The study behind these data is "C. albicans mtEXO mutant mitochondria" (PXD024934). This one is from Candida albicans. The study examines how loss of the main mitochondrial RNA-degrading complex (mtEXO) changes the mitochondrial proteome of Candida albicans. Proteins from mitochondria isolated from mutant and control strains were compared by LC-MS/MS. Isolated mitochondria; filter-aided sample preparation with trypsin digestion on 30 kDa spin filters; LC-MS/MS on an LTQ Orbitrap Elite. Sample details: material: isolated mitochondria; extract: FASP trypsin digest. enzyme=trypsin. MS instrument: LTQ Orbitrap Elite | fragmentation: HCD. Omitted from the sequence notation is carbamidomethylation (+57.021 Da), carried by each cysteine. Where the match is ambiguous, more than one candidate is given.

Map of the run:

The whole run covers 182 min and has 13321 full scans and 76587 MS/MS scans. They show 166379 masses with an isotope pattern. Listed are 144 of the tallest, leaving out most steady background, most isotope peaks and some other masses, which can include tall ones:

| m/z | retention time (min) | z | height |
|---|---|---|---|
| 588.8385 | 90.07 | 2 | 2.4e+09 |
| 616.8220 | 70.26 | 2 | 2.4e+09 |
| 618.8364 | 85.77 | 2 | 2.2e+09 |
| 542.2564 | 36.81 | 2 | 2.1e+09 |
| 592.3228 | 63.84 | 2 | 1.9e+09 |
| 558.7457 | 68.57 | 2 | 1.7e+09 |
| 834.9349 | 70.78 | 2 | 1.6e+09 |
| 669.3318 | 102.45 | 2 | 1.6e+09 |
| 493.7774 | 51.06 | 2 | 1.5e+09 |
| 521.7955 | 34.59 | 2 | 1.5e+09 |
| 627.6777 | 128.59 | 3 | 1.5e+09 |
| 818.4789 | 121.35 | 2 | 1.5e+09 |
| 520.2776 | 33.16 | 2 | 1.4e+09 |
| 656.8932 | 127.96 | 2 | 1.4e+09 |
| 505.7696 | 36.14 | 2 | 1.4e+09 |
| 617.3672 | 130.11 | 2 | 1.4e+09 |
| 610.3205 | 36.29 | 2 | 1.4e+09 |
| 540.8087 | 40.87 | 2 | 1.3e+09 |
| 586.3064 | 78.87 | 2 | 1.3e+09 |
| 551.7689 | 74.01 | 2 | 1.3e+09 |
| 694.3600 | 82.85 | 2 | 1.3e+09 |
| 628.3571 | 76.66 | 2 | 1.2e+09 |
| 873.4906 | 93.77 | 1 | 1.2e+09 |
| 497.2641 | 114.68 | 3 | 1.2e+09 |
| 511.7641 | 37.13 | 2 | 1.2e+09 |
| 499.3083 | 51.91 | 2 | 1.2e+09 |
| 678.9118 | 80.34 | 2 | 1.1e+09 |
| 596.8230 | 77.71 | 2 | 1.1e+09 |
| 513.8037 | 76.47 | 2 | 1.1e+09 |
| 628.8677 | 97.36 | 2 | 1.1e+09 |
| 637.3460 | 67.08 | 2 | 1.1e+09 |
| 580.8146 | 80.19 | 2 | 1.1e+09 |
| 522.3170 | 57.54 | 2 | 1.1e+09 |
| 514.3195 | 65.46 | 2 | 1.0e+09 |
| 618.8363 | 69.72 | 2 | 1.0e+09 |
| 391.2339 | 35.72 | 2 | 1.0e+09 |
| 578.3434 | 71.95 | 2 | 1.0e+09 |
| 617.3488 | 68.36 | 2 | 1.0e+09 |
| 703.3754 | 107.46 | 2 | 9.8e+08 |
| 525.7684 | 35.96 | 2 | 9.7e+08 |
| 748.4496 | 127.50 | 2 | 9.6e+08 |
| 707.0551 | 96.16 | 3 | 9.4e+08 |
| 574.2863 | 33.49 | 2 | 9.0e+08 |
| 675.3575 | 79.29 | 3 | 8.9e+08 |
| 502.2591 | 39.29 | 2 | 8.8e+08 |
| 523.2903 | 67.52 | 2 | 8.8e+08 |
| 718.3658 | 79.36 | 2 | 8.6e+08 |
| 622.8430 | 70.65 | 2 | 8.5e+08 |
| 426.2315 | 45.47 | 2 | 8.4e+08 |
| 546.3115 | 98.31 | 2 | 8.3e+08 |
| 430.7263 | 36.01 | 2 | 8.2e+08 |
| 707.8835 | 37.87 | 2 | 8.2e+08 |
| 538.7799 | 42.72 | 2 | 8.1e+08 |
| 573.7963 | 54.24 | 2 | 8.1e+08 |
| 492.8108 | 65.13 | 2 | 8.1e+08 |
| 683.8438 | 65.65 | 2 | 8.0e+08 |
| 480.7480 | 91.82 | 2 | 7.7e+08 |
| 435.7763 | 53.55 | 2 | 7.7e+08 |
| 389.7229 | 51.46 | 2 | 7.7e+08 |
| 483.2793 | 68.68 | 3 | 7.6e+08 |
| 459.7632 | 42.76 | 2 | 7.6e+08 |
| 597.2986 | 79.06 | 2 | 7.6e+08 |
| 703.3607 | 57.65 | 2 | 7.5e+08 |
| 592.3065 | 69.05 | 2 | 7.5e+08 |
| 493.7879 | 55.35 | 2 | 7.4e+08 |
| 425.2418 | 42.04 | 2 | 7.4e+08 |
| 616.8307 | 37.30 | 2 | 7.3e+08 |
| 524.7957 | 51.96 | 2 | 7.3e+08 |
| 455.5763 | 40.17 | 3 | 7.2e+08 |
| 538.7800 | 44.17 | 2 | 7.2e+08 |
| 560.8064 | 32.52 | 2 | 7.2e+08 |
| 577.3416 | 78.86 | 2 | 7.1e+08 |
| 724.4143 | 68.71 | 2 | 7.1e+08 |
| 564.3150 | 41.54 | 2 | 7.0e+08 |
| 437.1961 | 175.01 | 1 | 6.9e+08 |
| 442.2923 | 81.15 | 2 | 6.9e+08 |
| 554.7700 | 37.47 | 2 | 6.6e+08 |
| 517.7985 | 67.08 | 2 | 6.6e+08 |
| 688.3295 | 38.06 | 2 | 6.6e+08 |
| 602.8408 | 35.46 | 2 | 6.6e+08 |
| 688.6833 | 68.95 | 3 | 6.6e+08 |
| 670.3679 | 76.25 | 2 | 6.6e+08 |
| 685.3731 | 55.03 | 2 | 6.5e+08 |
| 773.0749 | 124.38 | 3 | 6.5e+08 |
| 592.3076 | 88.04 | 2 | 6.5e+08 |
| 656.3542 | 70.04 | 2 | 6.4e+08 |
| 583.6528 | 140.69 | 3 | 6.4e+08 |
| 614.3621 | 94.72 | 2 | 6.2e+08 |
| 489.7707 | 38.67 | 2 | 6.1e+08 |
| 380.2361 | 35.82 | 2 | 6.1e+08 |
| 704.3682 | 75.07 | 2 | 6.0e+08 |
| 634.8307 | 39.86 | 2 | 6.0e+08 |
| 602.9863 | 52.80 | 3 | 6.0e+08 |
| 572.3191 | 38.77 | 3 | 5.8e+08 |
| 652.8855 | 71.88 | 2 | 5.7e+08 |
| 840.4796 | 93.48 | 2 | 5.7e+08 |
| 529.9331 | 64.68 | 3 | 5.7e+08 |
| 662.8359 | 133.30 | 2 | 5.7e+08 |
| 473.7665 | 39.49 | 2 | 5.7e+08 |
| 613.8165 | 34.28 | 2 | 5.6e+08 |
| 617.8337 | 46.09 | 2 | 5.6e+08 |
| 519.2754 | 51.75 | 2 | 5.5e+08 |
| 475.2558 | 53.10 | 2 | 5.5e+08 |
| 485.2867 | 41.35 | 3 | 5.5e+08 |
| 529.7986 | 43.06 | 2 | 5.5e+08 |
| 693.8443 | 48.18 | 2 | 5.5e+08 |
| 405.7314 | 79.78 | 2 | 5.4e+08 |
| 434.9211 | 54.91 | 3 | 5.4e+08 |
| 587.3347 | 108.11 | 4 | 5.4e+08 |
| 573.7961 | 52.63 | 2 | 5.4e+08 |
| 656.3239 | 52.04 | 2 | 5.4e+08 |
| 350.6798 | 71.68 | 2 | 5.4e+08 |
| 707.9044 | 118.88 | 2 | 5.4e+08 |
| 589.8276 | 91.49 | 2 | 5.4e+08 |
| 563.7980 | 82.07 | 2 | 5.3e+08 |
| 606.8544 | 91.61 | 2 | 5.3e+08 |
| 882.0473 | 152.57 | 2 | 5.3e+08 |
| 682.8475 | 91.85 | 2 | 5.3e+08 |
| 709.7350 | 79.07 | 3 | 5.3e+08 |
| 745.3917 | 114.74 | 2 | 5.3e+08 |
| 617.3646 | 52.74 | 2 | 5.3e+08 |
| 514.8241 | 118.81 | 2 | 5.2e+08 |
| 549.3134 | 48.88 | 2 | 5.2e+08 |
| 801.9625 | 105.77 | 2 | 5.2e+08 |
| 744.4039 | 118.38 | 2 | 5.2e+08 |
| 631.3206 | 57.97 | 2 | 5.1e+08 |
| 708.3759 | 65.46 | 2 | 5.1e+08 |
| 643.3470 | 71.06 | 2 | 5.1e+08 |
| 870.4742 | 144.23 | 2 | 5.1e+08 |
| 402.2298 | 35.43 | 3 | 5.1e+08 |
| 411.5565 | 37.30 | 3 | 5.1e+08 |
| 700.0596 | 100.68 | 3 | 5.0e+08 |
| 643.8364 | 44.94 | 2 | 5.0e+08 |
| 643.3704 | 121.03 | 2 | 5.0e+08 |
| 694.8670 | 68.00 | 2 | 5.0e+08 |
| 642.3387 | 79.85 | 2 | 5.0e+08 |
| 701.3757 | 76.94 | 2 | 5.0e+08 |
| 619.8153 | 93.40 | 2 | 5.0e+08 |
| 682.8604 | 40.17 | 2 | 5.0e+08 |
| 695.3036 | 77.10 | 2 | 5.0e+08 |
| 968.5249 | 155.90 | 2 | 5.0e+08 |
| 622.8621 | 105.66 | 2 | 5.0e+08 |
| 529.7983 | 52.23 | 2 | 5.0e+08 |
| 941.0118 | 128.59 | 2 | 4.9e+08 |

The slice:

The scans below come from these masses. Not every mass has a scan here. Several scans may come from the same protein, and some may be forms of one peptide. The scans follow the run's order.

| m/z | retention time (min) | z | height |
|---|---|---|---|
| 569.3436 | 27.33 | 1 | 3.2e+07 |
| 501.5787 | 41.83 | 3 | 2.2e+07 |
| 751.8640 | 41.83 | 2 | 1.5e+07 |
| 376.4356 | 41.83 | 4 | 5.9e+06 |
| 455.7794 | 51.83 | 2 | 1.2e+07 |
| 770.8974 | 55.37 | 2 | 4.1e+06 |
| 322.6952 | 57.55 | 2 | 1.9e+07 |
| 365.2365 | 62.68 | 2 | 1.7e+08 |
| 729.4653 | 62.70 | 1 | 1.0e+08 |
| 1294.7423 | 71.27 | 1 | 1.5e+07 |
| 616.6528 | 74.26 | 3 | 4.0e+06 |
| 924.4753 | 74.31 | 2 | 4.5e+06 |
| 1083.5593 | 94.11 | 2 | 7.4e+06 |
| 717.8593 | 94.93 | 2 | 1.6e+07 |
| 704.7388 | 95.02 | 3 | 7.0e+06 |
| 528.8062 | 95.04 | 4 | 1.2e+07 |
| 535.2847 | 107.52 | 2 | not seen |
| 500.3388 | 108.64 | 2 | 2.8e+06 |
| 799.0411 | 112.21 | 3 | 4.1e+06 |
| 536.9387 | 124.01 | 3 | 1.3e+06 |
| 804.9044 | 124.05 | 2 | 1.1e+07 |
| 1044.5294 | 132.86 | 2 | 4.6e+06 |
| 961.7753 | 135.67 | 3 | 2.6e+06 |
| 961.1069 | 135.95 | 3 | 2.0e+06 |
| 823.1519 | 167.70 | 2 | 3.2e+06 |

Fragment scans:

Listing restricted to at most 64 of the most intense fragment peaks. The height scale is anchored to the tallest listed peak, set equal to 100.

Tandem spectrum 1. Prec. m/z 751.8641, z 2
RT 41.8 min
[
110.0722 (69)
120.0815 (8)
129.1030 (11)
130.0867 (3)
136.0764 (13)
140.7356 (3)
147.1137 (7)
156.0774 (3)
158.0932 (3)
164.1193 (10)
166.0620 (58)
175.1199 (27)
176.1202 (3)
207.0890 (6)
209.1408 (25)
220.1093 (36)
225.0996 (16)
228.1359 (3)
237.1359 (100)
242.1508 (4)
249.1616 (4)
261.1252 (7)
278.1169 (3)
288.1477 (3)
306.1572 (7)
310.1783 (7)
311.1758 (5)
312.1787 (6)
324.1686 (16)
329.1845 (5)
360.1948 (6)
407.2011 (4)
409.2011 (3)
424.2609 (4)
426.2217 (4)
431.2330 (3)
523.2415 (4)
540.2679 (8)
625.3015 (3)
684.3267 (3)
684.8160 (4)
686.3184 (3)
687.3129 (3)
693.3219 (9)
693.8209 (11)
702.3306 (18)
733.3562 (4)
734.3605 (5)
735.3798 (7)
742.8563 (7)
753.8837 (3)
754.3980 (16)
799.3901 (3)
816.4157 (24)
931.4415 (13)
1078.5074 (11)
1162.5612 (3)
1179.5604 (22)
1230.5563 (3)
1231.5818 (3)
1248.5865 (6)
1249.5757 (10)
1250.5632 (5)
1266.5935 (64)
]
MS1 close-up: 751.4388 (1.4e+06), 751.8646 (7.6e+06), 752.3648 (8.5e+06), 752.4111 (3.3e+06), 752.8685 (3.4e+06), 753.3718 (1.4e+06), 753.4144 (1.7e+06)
Sequence: VHSTFDLYNNHR, 0.99
What each peak is: 175.1199: y1, 312.1787: y2, 426.2217: y3, 540.2679: y4, 816.4157: y6, 931.4415: y7, 1078.5074: y8, 1179.5604: y9, 1266.5935: y10, 702.3306: y11^2+, 237.1359: b2, 324.1686: b3, 687.3129: b6, 158.0932: y1-NH3, 409.2011: y3-NH3, 523.2415: y4-NH3, 799.3901: y6-NH3, 1248.5865: y10-H2O, 1249.5757: y10-NH3, 693.3219: y11-H2O^2+, 693.8209: y11-NH3^2+, 306.1572: b3-H2O, 209.1408: a2, 742.8563: parent-H2O^2+, 207.0890: internal-HS-H2O, 225.0996: internal-HS, 278.1169: internal-YN, 110.0722: imm H, 120.0815: imm F, 136.0764: imm Y

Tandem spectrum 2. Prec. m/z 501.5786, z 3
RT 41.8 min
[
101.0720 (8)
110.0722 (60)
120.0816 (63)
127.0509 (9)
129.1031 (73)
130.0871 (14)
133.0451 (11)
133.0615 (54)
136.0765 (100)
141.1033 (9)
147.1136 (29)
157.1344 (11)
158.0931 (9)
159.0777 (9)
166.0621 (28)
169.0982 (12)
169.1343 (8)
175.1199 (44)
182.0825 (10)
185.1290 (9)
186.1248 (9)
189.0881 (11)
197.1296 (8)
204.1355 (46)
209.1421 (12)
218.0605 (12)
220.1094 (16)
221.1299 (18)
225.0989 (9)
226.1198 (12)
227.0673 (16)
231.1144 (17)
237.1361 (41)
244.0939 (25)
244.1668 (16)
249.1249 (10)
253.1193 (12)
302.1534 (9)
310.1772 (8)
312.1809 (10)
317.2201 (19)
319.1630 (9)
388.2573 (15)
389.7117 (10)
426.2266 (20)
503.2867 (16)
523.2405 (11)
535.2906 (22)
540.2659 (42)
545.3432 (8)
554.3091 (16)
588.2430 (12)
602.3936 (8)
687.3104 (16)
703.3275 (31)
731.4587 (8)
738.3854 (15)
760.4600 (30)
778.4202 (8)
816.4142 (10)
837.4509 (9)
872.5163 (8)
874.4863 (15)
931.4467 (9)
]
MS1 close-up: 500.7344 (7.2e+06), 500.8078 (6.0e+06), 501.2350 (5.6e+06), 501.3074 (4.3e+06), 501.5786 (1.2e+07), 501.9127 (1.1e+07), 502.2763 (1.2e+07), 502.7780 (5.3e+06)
Same neutral mass as scan 1, in a different charge state and at about the same time. Shared peaks include that scan's b2, b6, y1, y2, y3, y4, y6 and y7.
Sequence: VHSTFDLYNNHR, 0.99
What each peak is: 175.1199: y1, 312.1809: y2, 426.2266: y3, 540.2659: y4, 703.3275: y5, 816.4142: y6, 931.4467: y7, 237.1361: b2, 687.3104: b6, 158.0931: y1-NH3, 523.2405: y4-NH3, 209.1421: a2, 110.0722: imm H, 120.0816: imm F, 136.0765: imm Y

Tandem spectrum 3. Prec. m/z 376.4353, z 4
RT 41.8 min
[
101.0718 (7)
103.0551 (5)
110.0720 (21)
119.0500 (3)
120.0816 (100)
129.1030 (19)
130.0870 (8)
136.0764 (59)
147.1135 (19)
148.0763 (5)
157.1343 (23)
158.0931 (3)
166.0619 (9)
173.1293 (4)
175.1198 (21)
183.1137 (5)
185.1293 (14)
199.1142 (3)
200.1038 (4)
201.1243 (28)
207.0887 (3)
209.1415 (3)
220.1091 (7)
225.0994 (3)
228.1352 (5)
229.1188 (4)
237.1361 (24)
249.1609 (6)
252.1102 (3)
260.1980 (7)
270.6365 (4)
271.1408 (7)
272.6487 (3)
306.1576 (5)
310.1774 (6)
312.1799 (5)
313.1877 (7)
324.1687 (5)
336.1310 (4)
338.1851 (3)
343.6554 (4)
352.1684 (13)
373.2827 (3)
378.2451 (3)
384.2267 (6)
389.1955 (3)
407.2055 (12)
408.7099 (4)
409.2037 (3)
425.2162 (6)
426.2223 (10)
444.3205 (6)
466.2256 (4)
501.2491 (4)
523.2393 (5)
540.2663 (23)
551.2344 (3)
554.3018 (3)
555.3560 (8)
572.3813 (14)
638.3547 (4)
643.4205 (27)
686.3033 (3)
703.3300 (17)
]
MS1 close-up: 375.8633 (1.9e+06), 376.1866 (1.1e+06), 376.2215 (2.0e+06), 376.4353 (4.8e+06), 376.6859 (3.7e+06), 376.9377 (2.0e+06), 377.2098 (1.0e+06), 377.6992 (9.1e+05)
The same neutral mass as scan 1, at another charge and at about the same time. Shared peaks include scan 1's b2, b3, y1, y2, y3 and y4.
Sequence: VHSTFDLYNNHR, 0.99
What each peak is: 175.1198: y1, 312.1799: y2, 426.2223: y3, 540.2663: y4, 270.6365: y4^2+, 703.3300: y5, 352.1684: y5^2+, 408.7099: y6^2+, 466.2256: y7^2+, 237.1361: b2, 324.1687: b3, 425.2162: b4, 158.0931: y1-NH3, 523.2393: y4-NH3, 686.3033: y5-NH3, 343.6554: y5-NH3^2+, 306.1576: b3-H2O, 407.2055: b4-H2O, 209.1415: a2, 201.1243: internal-DL-CO, 207.0887: internal-HS-H2O, 225.0994: internal-HS, 229.1188: internal-DL, 252.1102: internal-NH, 110.0720: imm H, 120.0816: imm F, 136.0764: imm Y

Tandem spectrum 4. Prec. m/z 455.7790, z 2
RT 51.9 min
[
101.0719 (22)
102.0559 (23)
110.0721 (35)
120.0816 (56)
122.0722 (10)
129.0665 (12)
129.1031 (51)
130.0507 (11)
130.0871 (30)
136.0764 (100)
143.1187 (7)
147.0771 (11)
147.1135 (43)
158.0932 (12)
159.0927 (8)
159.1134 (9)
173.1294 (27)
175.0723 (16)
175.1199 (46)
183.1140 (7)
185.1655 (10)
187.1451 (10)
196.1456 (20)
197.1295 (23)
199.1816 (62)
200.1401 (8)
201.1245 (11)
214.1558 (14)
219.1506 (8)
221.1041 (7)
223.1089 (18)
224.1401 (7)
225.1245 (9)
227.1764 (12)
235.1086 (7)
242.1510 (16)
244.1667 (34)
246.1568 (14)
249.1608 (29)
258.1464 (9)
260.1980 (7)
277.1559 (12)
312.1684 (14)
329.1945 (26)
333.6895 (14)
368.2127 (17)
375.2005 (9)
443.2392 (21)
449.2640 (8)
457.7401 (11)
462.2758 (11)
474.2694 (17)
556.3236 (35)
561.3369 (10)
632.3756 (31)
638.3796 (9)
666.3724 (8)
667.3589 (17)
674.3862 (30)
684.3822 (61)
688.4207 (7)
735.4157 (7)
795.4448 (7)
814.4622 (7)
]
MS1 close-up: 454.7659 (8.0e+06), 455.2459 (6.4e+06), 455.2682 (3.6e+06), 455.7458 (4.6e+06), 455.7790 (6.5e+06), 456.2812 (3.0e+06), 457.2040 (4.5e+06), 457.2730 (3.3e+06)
Sequence: LIQLNPGR, 0.99
What each peak is: 175.1199: y1, 329.1945: y3, 443.2392: y4, 556.3236: y5, 684.3822: y6, 227.1764: b2, 158.0932: y1-NH3, 312.1684: y3-NH3, 667.3589: y6-NH3, 199.1816: a2, 101.0719: imm Q

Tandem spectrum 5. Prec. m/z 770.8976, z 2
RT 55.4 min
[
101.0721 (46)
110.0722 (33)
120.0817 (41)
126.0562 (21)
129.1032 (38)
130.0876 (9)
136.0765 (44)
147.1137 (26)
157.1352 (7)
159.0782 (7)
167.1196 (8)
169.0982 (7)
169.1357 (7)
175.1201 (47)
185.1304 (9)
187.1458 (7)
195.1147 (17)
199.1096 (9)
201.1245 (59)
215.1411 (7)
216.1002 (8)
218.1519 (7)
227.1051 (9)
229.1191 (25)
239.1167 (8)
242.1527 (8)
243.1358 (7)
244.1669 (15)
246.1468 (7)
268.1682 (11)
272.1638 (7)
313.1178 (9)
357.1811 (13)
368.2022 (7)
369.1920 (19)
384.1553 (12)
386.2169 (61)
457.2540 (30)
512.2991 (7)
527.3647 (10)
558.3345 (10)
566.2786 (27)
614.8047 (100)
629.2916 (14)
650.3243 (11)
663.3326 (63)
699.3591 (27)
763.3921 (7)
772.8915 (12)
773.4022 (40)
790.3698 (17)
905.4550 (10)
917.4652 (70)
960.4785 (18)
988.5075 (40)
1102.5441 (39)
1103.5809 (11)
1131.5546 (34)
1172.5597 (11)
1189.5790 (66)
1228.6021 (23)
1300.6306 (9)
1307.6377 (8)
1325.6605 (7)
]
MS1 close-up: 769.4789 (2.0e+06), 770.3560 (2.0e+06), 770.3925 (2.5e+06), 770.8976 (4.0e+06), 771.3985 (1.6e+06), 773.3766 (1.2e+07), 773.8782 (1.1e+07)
Sequence: LTPPPEETYSLHR as its M+1 isotope, 0.99
What each peak is: 175.1201: y1, 512.2991: y4, 905.4550: y7, 1131.5546: y9, 566.2786: y9^2+, 614.8047: y10^2+, 1325.6605: y11, 663.3326: y11^2+, 215.1411: b2, 1307.6377: y11-H2O, 187.1458: a2, 110.0722: imm H, 136.0765: imm Y

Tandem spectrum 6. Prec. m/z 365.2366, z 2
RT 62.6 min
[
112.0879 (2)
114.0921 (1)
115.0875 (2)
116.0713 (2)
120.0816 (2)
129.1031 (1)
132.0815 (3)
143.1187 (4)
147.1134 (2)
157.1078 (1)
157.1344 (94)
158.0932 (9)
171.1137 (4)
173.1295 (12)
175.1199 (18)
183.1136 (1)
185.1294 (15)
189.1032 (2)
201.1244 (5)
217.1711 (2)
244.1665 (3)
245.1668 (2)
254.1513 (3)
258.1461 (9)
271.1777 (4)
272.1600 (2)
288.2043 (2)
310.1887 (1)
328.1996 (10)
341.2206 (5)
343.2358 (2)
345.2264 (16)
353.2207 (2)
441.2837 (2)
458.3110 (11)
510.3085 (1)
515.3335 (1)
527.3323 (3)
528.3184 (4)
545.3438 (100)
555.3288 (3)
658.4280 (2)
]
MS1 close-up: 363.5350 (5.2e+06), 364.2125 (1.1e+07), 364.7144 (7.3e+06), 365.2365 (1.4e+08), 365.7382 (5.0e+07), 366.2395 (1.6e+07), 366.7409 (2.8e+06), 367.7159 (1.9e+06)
Sequence: AISLGLR, 0.99
What each peak is: 175.1199: y1, 288.2043: y2, 345.2264: y3, 458.3110: y4, 545.3438: y5, 658.4280: y6, 185.1294: b2, 272.1600: b3, 157.1078: y1-H2O, 158.0932: y1-NH3, 271.1777: y2-NH3, 328.1996: y3-NH3, 441.2837: y4-NH3, 527.3323: y5-H2O, 528.3184: y5-NH3, 254.1513: b3-H2O, 157.1344: a2, 244.1665: a3, 143.1187: internal-LG-CO, 171.1137: internal-LG, 173.1295: internal-IS-CO, 183.1136: internal-IS-H2O, 201.1244: internal-IS, 258.1461: internal-SLG, 112.0879: imm R-NH3

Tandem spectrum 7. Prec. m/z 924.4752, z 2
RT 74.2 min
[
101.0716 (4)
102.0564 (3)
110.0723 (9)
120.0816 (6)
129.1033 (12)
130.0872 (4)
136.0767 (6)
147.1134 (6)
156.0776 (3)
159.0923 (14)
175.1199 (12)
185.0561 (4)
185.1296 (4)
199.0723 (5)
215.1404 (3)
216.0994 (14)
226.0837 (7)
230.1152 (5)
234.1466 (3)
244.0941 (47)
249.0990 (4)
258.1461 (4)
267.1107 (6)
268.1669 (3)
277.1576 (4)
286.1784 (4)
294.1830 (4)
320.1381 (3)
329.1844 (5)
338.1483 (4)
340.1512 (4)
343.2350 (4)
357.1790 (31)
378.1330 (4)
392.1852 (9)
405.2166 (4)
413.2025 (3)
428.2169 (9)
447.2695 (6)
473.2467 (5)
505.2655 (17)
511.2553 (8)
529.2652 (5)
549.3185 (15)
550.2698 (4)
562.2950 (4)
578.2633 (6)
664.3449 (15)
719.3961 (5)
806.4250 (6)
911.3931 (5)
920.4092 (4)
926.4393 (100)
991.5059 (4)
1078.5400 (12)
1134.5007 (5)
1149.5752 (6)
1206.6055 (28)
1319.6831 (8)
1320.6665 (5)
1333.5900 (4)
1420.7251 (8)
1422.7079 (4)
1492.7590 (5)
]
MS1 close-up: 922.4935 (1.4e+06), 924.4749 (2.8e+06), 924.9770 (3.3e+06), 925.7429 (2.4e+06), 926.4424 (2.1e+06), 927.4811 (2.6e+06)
Sequence: NELATLGASNASTITQEK, 0.99
What each peak is: 147.1134: y1, 505.2655: y4, 719.3961: y6, 806.4250: y7, 991.5059: y9, 1078.5400: y10, 1149.5752: y11, 1206.6055: y12, 1319.6831: y13, 1420.7251: y14, 244.0941: b2, 357.1790: b3, 428.2169: b4, 529.2652: b5, 129.1033: y1-H2O, 130.0872: y1-NH3, 258.1461: y2-H2O, 226.0837: b2-H2O, 340.1512: b3-NH3, 511.2553: b5-H2O, 216.0994: a2, 329.1844: a3, 185.1296: internal-LA, 215.1404: internal-TL, 230.1152: internal-TQ, 268.1669: internal-LAT-H2O, 286.1784: internal-LAT, 101.0716: imm Q, 102.0564: imm E

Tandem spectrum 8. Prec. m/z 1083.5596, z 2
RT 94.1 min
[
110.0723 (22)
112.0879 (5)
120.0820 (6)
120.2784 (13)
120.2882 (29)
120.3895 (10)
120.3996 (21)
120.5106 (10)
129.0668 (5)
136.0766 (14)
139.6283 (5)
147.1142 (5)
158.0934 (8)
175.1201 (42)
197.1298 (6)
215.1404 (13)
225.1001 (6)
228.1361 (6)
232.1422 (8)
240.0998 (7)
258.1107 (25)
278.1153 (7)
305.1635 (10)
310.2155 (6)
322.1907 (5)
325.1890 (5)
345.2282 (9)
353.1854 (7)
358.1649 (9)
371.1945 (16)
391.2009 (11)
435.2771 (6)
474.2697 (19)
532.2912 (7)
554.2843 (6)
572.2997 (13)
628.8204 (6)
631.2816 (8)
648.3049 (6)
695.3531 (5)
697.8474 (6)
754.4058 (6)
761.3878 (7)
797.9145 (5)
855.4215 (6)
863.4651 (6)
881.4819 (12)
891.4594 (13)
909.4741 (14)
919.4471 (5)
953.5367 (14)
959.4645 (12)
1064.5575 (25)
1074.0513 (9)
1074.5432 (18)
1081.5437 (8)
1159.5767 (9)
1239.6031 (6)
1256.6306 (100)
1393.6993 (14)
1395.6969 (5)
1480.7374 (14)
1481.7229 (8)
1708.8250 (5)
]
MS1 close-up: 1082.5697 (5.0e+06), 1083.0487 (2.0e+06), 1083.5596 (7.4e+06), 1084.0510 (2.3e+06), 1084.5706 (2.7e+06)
Sequence: LTIEDLSHPSINQQDEIGR as its M+1 isotope, 0.90
What each peak is: 175.1201: y1, 232.1422: y2, 345.2282: y3, 474.2697: y4, 959.4645: y8, 1159.5767: y10, 1256.6306: y11, 628.8204: y11^2+, 1393.6993: y12, 1480.7374: y13, 1708.8250: y15, 919.4471: y16^2+, 215.1404: b2, 572.2997: b5, 909.4741: b8, 158.0934: y1-NH3, 1239.6031: y11-NH3, 197.1298: b2-H2O, 310.2155: b3-H2O, 554.2843: b5-H2O, 754.4058: b7-H2O, 891.4594: b8-H2O, 881.4819: a8, 1074.0513: parent-H2O^2+, 1074.5432: parent-NH3^2+, 225.1001: internal-SH, 228.1361: internal-IN, 358.1649: internal-IED, 110.0723: imm H, 112.0879: imm R-NH3

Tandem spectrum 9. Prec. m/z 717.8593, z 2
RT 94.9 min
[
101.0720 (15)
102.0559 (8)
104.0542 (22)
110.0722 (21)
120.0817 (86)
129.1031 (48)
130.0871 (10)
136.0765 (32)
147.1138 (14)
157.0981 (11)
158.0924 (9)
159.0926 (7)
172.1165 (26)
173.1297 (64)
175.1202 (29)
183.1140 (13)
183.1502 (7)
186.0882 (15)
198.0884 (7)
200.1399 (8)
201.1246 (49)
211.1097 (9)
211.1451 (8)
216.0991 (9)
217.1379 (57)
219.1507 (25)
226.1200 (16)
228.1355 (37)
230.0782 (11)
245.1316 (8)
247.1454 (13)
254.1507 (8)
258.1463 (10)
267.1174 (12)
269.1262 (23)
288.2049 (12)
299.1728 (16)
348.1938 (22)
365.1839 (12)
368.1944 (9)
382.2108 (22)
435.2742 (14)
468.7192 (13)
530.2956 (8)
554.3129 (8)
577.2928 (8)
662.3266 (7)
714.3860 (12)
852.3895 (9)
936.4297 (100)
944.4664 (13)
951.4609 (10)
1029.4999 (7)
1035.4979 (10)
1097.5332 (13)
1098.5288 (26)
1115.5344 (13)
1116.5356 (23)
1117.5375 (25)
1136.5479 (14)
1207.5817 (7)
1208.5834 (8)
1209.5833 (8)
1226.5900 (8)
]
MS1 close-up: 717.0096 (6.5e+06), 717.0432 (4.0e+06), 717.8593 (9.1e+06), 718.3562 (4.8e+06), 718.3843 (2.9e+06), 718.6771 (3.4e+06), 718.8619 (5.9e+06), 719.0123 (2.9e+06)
Sequence: LNATVPCEDLFR, 0.99
What each peak is: 175.1202: y1, 435.2742: y3, 936.4297: y7, 468.7192: y7^2+, 1035.4979: y8, 1136.5479: y9, 1207.5817: y10, 228.1355: b2, 299.1728: b3, 158.0924: y1-NH3, 211.1097: b2-NH3, 382.2108: b4-H2O, 200.1399: a2, 102.0559: imm E, 120.0817: imm F, 1208.5834: y10 13C, 1209.5833: y10 13C2

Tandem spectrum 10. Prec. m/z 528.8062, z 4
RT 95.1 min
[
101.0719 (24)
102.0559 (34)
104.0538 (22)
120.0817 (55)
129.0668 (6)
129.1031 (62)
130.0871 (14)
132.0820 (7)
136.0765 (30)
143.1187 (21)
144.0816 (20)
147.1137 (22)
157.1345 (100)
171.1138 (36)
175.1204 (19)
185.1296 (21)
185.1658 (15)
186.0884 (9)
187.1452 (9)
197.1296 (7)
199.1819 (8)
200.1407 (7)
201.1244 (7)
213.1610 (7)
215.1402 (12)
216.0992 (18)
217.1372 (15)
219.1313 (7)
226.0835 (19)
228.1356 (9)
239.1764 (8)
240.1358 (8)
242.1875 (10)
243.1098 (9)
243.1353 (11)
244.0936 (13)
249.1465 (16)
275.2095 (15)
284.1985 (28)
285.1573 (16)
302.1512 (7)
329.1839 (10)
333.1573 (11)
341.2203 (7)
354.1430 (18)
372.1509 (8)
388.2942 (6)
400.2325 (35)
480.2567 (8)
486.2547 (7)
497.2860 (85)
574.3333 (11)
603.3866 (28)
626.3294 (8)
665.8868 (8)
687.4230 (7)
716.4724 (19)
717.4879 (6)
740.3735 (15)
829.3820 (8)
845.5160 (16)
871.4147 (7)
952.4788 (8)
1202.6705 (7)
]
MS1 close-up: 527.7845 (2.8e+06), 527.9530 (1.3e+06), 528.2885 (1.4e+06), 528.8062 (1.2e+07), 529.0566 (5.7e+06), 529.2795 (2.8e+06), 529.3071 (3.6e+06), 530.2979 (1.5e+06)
Sequence: AIENQIIKDELEISQIKK, 0.99
What each peak is: 147.1137: y1, 275.2095: y2, 388.2942: y3, 603.3866: y5, 716.4724: y6, 845.5160: y7, 1202.6705: y10, 665.8868: y11^2+, 185.1296: b2, 129.1031: y1-H2O, 130.0871: y1-NH3, 157.1345: a2, 329.1839: internal-ISQ, 354.1430: internal-ENQ-H2O, 372.1509: internal-ENQ, 101.0719: imm Q, 102.0559: imm E

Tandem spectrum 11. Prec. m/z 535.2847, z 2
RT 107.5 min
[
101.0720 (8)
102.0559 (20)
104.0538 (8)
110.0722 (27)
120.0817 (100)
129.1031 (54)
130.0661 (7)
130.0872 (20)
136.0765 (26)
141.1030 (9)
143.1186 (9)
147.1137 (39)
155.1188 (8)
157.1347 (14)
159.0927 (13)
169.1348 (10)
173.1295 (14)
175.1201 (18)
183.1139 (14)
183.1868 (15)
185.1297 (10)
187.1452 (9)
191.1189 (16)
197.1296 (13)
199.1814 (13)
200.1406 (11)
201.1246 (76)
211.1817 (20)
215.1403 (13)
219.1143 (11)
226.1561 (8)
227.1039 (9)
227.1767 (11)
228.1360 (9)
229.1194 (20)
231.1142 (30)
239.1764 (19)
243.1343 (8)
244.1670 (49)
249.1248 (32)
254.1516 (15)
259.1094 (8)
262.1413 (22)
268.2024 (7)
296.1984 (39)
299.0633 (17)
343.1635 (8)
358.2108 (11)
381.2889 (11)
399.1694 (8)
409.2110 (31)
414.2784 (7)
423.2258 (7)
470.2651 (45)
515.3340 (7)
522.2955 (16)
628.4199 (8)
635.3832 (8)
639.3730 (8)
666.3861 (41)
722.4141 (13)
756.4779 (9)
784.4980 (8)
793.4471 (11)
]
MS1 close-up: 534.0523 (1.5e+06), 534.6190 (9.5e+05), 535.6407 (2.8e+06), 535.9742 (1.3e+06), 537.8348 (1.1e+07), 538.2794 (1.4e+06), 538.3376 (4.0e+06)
Sequence: EFASLIFDK, 0.99
What each peak is: 147.1137: y1, 262.1413: y2, 409.2110: y3, 522.2955: y4, 635.3832: y5, 722.4141: y6, 793.4471: y7, 129.1031: y1-H2O, 130.0872: y1-NH3, 259.1094: b2-H2O, 102.0559: a1, 249.1248: a2, 120.0817: imm F

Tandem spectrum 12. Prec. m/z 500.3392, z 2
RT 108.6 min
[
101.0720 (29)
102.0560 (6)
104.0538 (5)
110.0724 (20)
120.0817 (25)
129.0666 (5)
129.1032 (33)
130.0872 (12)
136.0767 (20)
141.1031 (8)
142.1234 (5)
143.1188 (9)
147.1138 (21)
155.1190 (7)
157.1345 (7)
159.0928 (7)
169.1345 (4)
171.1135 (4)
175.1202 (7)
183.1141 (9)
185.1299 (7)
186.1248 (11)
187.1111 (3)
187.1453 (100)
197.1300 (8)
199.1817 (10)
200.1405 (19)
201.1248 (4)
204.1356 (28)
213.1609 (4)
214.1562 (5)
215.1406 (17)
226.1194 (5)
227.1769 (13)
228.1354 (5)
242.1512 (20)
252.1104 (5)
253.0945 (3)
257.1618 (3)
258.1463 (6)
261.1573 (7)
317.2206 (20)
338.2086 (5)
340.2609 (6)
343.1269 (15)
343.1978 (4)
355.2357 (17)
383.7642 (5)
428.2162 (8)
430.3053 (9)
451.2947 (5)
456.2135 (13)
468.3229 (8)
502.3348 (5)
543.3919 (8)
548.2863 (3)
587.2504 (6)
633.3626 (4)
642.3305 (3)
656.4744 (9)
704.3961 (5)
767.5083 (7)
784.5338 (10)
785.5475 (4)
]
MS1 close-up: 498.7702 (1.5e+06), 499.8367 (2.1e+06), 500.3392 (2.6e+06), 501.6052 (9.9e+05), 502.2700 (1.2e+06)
Sequence: TLQLLIIGK as its M+1 isotope, 0.99
What each peak is: 147.1138: y1, 204.1356: y2, 317.2206: y3, 430.3053: y4, 543.3919: y5, 656.4744: y6, 784.5338: y7, 215.1406: b2, 343.1978: b3, 129.1032: y1-H2O, 130.0872: y1-NH3, 186.1248: y2-H2O, 187.1111: y2-NH3, 767.5083: y7-NH3, 197.1300: b2-H2O, 187.1453: a2, 340.2609: internal-LLI, 355.2357: internal-LQL, 468.3229: internal-LQLL, 101.0720: imm Q

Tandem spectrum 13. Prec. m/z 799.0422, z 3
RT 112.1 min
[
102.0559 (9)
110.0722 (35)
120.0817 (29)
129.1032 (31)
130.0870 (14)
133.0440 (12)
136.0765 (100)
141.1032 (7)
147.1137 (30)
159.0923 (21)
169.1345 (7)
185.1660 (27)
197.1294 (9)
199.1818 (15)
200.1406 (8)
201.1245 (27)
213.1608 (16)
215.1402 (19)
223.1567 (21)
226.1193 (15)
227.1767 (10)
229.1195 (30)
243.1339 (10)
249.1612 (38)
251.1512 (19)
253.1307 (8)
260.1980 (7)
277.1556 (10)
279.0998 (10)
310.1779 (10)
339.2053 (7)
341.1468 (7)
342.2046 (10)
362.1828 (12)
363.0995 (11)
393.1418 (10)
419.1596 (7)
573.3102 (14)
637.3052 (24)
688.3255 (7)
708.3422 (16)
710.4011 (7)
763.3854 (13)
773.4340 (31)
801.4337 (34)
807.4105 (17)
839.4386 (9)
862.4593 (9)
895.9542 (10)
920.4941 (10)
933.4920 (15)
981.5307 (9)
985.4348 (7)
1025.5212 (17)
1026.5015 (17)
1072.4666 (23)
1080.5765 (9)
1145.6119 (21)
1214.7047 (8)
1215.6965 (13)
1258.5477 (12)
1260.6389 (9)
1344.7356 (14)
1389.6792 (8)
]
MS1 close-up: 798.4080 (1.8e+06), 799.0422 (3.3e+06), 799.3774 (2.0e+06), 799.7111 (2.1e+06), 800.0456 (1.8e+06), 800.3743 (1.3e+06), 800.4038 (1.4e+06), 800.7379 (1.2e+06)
Sequence: IYSDCFIDNEIWENHAQLK, 0.90
What each peak is: 147.1137: y1, 260.1980: y2, 710.4011: y6, 839.4386: y7, 1025.5212: y8, 277.1556: b2, 129.1032: y1-H2O, 130.0870: y1-NH3, 249.1612: a2, 363.0995: internal-SDC, 102.0559: imm E, 110.0722: imm H, 120.0817: imm F, 133.0440: imm C(cam), 136.0765: imm Y, 159.0923: imm W

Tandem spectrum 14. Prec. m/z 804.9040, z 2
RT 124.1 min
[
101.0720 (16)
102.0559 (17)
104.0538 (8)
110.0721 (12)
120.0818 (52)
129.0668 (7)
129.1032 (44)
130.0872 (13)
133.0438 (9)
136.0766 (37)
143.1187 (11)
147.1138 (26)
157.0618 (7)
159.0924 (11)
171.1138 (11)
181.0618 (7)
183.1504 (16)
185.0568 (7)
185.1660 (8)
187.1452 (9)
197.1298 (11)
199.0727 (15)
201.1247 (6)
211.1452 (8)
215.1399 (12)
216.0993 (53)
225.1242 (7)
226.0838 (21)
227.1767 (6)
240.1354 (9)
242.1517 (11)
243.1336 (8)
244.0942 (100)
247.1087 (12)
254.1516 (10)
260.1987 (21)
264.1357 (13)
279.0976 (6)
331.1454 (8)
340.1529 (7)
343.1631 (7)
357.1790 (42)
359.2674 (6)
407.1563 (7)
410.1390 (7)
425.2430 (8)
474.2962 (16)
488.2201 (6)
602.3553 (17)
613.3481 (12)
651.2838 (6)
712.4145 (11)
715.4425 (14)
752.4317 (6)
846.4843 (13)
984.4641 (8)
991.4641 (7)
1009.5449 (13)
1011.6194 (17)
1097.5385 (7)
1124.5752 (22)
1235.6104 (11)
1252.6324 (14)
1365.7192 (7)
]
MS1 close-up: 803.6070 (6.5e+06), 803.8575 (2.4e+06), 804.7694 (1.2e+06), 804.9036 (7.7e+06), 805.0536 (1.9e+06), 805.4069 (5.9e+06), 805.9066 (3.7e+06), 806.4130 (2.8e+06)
Sequence: NEIQDYMIQDVLK, 0.99
What each peak is: 147.1138: y1, 260.1987: y2, 359.2674: y3, 474.2962: y4, 602.3553: y5, 715.4425: y6, 846.4843: y7, 1009.5449: y8, 1124.5752: y9, 1252.6324: y10, 1365.7192: y11, 244.0942: b2, 357.1790: b3, 129.1032: y1-H2O, 130.0872: y1-NH3, 1235.6104: y10-NH3, 226.0838: b2-H2O, 340.1529: b3-NH3, 216.0993: a2, 215.1399: internal-EI-CO, 225.1242: internal-EI-H2O, 242.1517: internal-IQ, 243.1336: internal-EI, 279.0976: internal-DY, 343.1631: internal-QDV, 407.1563: internal-QDY, 410.1390: internal-DYM, 488.2201: internal-MIQD, 101.0720: imm Q, 102.0559: imm E, 104.0538: imm M, 136.0766: imm Y

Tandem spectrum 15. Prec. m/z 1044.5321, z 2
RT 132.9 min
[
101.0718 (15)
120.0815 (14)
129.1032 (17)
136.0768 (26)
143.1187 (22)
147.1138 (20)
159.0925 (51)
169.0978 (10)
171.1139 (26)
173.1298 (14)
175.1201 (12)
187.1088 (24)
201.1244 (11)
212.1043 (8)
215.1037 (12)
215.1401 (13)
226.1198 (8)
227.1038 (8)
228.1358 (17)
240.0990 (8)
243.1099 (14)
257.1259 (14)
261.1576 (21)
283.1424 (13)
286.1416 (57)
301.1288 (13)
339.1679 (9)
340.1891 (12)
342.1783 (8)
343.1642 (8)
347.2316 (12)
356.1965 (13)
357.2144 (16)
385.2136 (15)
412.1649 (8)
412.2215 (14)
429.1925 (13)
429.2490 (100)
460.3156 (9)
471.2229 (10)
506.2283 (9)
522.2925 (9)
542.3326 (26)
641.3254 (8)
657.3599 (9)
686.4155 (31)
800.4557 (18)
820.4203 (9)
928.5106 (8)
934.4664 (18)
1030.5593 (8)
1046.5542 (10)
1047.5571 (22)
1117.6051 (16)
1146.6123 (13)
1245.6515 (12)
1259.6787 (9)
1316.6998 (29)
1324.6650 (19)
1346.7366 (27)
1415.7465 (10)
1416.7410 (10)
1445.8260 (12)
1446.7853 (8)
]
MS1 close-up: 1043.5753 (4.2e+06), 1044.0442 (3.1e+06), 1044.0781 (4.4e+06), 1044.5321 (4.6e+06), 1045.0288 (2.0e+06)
Sequence: EIWN[+0.9840]QVAQSMVNPELTVK as its M+1 isotope, 0.75 or EIWNQ[+0.9840]VAQSMVNPELTVK as its M+1 isotope, 0.10
What each peak is for the first candidate: 147.1138: y1, 347.2316: y3, 460.3156: y4, 686.4155: y6, 800.4557: y7, 1030.5593: y9, 1117.6051: y10, 1245.6515: y11, 1316.6998: y12, 1415.7465: y13, 129.1032: y1-H2O, 215.1401: a2, 340.1891: internal-PEL, 343.1642: internal-N[+0.9840]QV, 101.0718: imm Q, 159.0925: imm W, 1416.7410: y13 13C

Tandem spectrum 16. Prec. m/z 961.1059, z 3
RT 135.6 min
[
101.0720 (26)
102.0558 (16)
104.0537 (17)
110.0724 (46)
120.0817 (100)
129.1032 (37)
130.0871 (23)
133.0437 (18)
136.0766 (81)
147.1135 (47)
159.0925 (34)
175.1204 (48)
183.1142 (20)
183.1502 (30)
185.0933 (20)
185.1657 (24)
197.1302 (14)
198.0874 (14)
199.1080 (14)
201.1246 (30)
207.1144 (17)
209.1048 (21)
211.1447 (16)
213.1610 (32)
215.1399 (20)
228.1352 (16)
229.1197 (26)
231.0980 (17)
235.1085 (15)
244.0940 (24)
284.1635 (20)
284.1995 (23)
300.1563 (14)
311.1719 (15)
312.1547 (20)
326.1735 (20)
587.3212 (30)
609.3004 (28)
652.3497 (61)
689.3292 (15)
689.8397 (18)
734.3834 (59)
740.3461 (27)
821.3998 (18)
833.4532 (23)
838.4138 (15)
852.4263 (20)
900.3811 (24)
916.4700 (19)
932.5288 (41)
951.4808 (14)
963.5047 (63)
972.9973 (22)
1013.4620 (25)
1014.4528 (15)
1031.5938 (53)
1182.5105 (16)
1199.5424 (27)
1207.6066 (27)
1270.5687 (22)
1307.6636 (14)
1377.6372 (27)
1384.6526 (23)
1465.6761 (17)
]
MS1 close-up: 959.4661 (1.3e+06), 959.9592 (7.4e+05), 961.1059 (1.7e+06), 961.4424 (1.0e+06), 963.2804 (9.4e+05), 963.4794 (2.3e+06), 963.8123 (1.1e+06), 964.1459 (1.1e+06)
Sequence: AHVDSVMCLGEAFSPVDNNGEPFNFK, 0.90
What each peak is: 147.1135: y1, 652.3497: y5, 838.4138: y7, 1377.6372: y12, 689.3292: y12^2+, 209.1048: b2, 609.3004: b6, 740.3461: b7, 900.3811: b8, 1013.4620: b9, 1199.5424: b11, 1270.5687: b12, 129.1032: y1-H2O, 130.0871: y1-NH3, 821.3998: y7-NH3, 284.1635: internal-SPV, 300.1563: internal-LGE, 312.1547: internal-PVD, 102.0558: imm E, 104.0537: imm M, 110.0724: imm H, 120.0817: imm F, 133.0437: imm C(cam)

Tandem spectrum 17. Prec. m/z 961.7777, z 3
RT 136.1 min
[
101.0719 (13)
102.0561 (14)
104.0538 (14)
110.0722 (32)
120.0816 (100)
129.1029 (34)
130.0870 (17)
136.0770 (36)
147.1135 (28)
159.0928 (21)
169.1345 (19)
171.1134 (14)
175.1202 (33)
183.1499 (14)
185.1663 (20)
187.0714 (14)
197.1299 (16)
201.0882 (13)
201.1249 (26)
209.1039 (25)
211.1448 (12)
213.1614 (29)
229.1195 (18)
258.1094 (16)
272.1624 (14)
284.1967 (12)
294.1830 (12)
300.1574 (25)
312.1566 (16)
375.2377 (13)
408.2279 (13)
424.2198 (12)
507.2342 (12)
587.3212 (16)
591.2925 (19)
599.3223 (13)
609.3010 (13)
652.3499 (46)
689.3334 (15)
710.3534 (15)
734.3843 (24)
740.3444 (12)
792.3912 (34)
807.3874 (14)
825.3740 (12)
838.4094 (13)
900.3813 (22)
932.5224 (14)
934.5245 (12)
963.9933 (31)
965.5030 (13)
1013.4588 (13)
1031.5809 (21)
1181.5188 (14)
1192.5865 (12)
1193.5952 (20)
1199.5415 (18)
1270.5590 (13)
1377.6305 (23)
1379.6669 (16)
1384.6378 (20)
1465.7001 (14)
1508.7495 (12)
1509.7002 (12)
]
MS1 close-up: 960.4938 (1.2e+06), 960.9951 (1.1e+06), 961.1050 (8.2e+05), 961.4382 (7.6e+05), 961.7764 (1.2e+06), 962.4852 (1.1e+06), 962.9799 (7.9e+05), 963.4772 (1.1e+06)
Sequence: AHVDSVMCLGEAFSPVDNNGEPFNFK as its M+2 isotope, 0.99
What each peak is: 147.1135: y1, 294.1830: y2, 408.2279: y3, 652.3499: y5, 838.4094: y7, 1181.5188: y10, 1377.6305: y12, 689.3334: y12^2+, 209.1039: b2, 609.3010: b6, 740.3444: b7, 900.3813: b8, 1013.4588: b9, 507.2342: b9^2+, 1199.5415: b11, 1270.5590: b12, 129.1029: y1-H2O, 130.0870: y1-NH3, 591.2925: b6-H2O, 258.1094: internal-GEA, 300.1574: internal-LGE, 312.1566: internal-PVD, 102.0561: imm E, 104.0538: imm M, 110.0722: imm H, 120.0816: imm F

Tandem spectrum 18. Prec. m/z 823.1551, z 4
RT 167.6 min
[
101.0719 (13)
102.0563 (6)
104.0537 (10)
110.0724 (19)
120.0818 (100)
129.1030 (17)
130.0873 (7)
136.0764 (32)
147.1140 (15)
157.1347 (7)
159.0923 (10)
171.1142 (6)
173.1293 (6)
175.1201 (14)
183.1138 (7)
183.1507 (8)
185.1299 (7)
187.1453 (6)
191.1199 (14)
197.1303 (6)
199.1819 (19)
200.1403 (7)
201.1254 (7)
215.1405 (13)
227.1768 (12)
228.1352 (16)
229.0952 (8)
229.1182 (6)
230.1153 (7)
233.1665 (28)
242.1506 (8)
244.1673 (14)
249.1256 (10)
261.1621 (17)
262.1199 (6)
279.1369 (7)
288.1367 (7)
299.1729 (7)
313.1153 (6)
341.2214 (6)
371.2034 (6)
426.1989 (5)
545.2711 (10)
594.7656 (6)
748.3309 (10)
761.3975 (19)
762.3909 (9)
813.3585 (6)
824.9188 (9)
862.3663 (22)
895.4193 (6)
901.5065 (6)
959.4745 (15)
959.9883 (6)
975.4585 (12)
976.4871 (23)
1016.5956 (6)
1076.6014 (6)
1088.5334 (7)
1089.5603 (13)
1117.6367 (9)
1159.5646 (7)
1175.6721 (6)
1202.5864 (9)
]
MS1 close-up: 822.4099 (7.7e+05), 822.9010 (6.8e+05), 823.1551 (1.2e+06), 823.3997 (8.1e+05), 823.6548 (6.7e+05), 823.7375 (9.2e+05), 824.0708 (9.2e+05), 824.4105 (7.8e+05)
Sequence: LFNNNPQSMDHQVYTIALNLLNFDDSHK as its M+1 isotope, 0.85 or another sequence or form, 0.15
What each peak is: 147.1140: y1, 371.2034: y3, 748.3309: y6, 862.3663: y7, 975.4585: y8, 1088.5334: y9, 1202.5864: y10, 261.1621: b2, 895.4193: b15^2+, 129.1030: y1-H2O, 130.0873: y1-NH3, 233.1665: a2, 157.1347: internal-IA-CO, 185.1299: internal-IA, 187.1453: internal-TI-CO, 197.1303: internal-TI-H2O, 199.1819: internal-LL-CO, 200.1403: internal-QV-CO, 215.1405: internal-TI, 227.1768: internal-LL, 228.1352: internal-QV, 229.0952: internal-NN, 262.1199: internal-FN, 299.1729: internal-ALN, 341.2214: internal-LNL, 101.0719: imm Q, 104.0537: imm M, 110.0724: imm H, 120.0818: imm F, 136.0764: imm Y

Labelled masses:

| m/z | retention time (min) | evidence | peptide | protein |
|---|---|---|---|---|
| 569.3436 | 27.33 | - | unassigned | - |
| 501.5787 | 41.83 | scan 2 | VHSTFDLYNNHR | Uncharacterized protein (A0A1D8PMA4) |
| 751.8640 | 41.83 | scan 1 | VHSTFDLYNNHR | Uncharacterized protein (A0A1D8PMA4) |
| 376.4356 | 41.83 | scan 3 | VHSTFDLYNNHR | Uncharacterized protein (A0A1D8PMA4) |
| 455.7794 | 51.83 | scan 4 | LIQLNPGR | Uncharacterized protein (A0A1D8PMA4) |
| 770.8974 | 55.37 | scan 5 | LTPPPEETYSLHR as its M+1 isotope | ABC1 |
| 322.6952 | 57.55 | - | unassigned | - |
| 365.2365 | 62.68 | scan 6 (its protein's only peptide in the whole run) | AISLGLR | ATP6 (rests on one peptide) |
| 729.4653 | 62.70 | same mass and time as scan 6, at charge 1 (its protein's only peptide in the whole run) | AISLGLR | ATP6 (rests on one peptide) |
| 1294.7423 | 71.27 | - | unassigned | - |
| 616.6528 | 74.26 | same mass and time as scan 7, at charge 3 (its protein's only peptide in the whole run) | NELATLGASNASTITQEK | CTR2 (rests on one peptide) |
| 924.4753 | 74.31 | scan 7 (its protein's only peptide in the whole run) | NELATLGASNASTITQEK | CTR2 (rests on one peptide) |
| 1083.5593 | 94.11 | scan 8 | LTIEDLSHPSINQQDEIGR as its M+1 isotope | Uncharacterized protein (A0A1D8PMA4) |
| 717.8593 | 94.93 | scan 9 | LNATVPCEDLFR | ABC1 |
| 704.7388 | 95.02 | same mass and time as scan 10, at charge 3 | AIENQIIKDELEISQIKK | Uncharacterized protein (A0A1D8PMA4) |
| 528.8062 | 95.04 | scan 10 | AIENQIIKDELEISQIKK | Uncharacterized protein (A0A1D8PMA4) |
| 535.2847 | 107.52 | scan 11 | EFASLIFDK | Uncharacterized protein (A0A1D8PMA4) |
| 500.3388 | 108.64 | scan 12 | TLQLLIIGK as its M+1 isotope | Uncharacterized protein (A0A1D8PMA4) |
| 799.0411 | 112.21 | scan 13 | IYSDCFIDNEIWENHAQLK | Uncharacterized protein (A0A1D8PMA4) |
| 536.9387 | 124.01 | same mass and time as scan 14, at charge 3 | NEIQDYMIQDVLK | Uncharacterized protein (A0A1D8PMA4) |
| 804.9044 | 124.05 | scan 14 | NEIQDYMIQDVLK | Uncharacterized protein (A0A1D8PMA4) |
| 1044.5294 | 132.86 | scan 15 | EIWN[+0.9840]QVAQSMVNPELTVK as its M+1 isotope (uncertain) | Uncharacterized protein (A0A1D8PMA4) |
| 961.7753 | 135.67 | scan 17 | AHVDSVMCLGEAFSPVDNNGEPFNFK as its M+2 isotope | ABC1 |
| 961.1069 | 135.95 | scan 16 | AHVDSVMCLGEAFSPVDNNGEPFNFK | ABC1 |
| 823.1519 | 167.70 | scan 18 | LFNNNPQSMDHQVYTIALNLLNFDDSHK as its M+1 isotope | Uncharacterized protein (A0A1D8PMA4) |

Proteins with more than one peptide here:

- Scans 1, 2, 3, 4, 8, 10, 11, 12, 13, 14, 15 and 18: 10 peptides of Uncharacterized protein (CAALFM_C405310WA, A0A1D8PMA4). These scans cover residues 36-54, 102-134, 236-263, 346-372, 422-448 and 452-470 of its 487 residues.
- Scans 5, 9, 16 and 17: 3 peptides of Protein kinase (ABC1, A0A1D8PCI9). These scans cover residues 479-504, 524-536 and 548-559 of its 566 residues.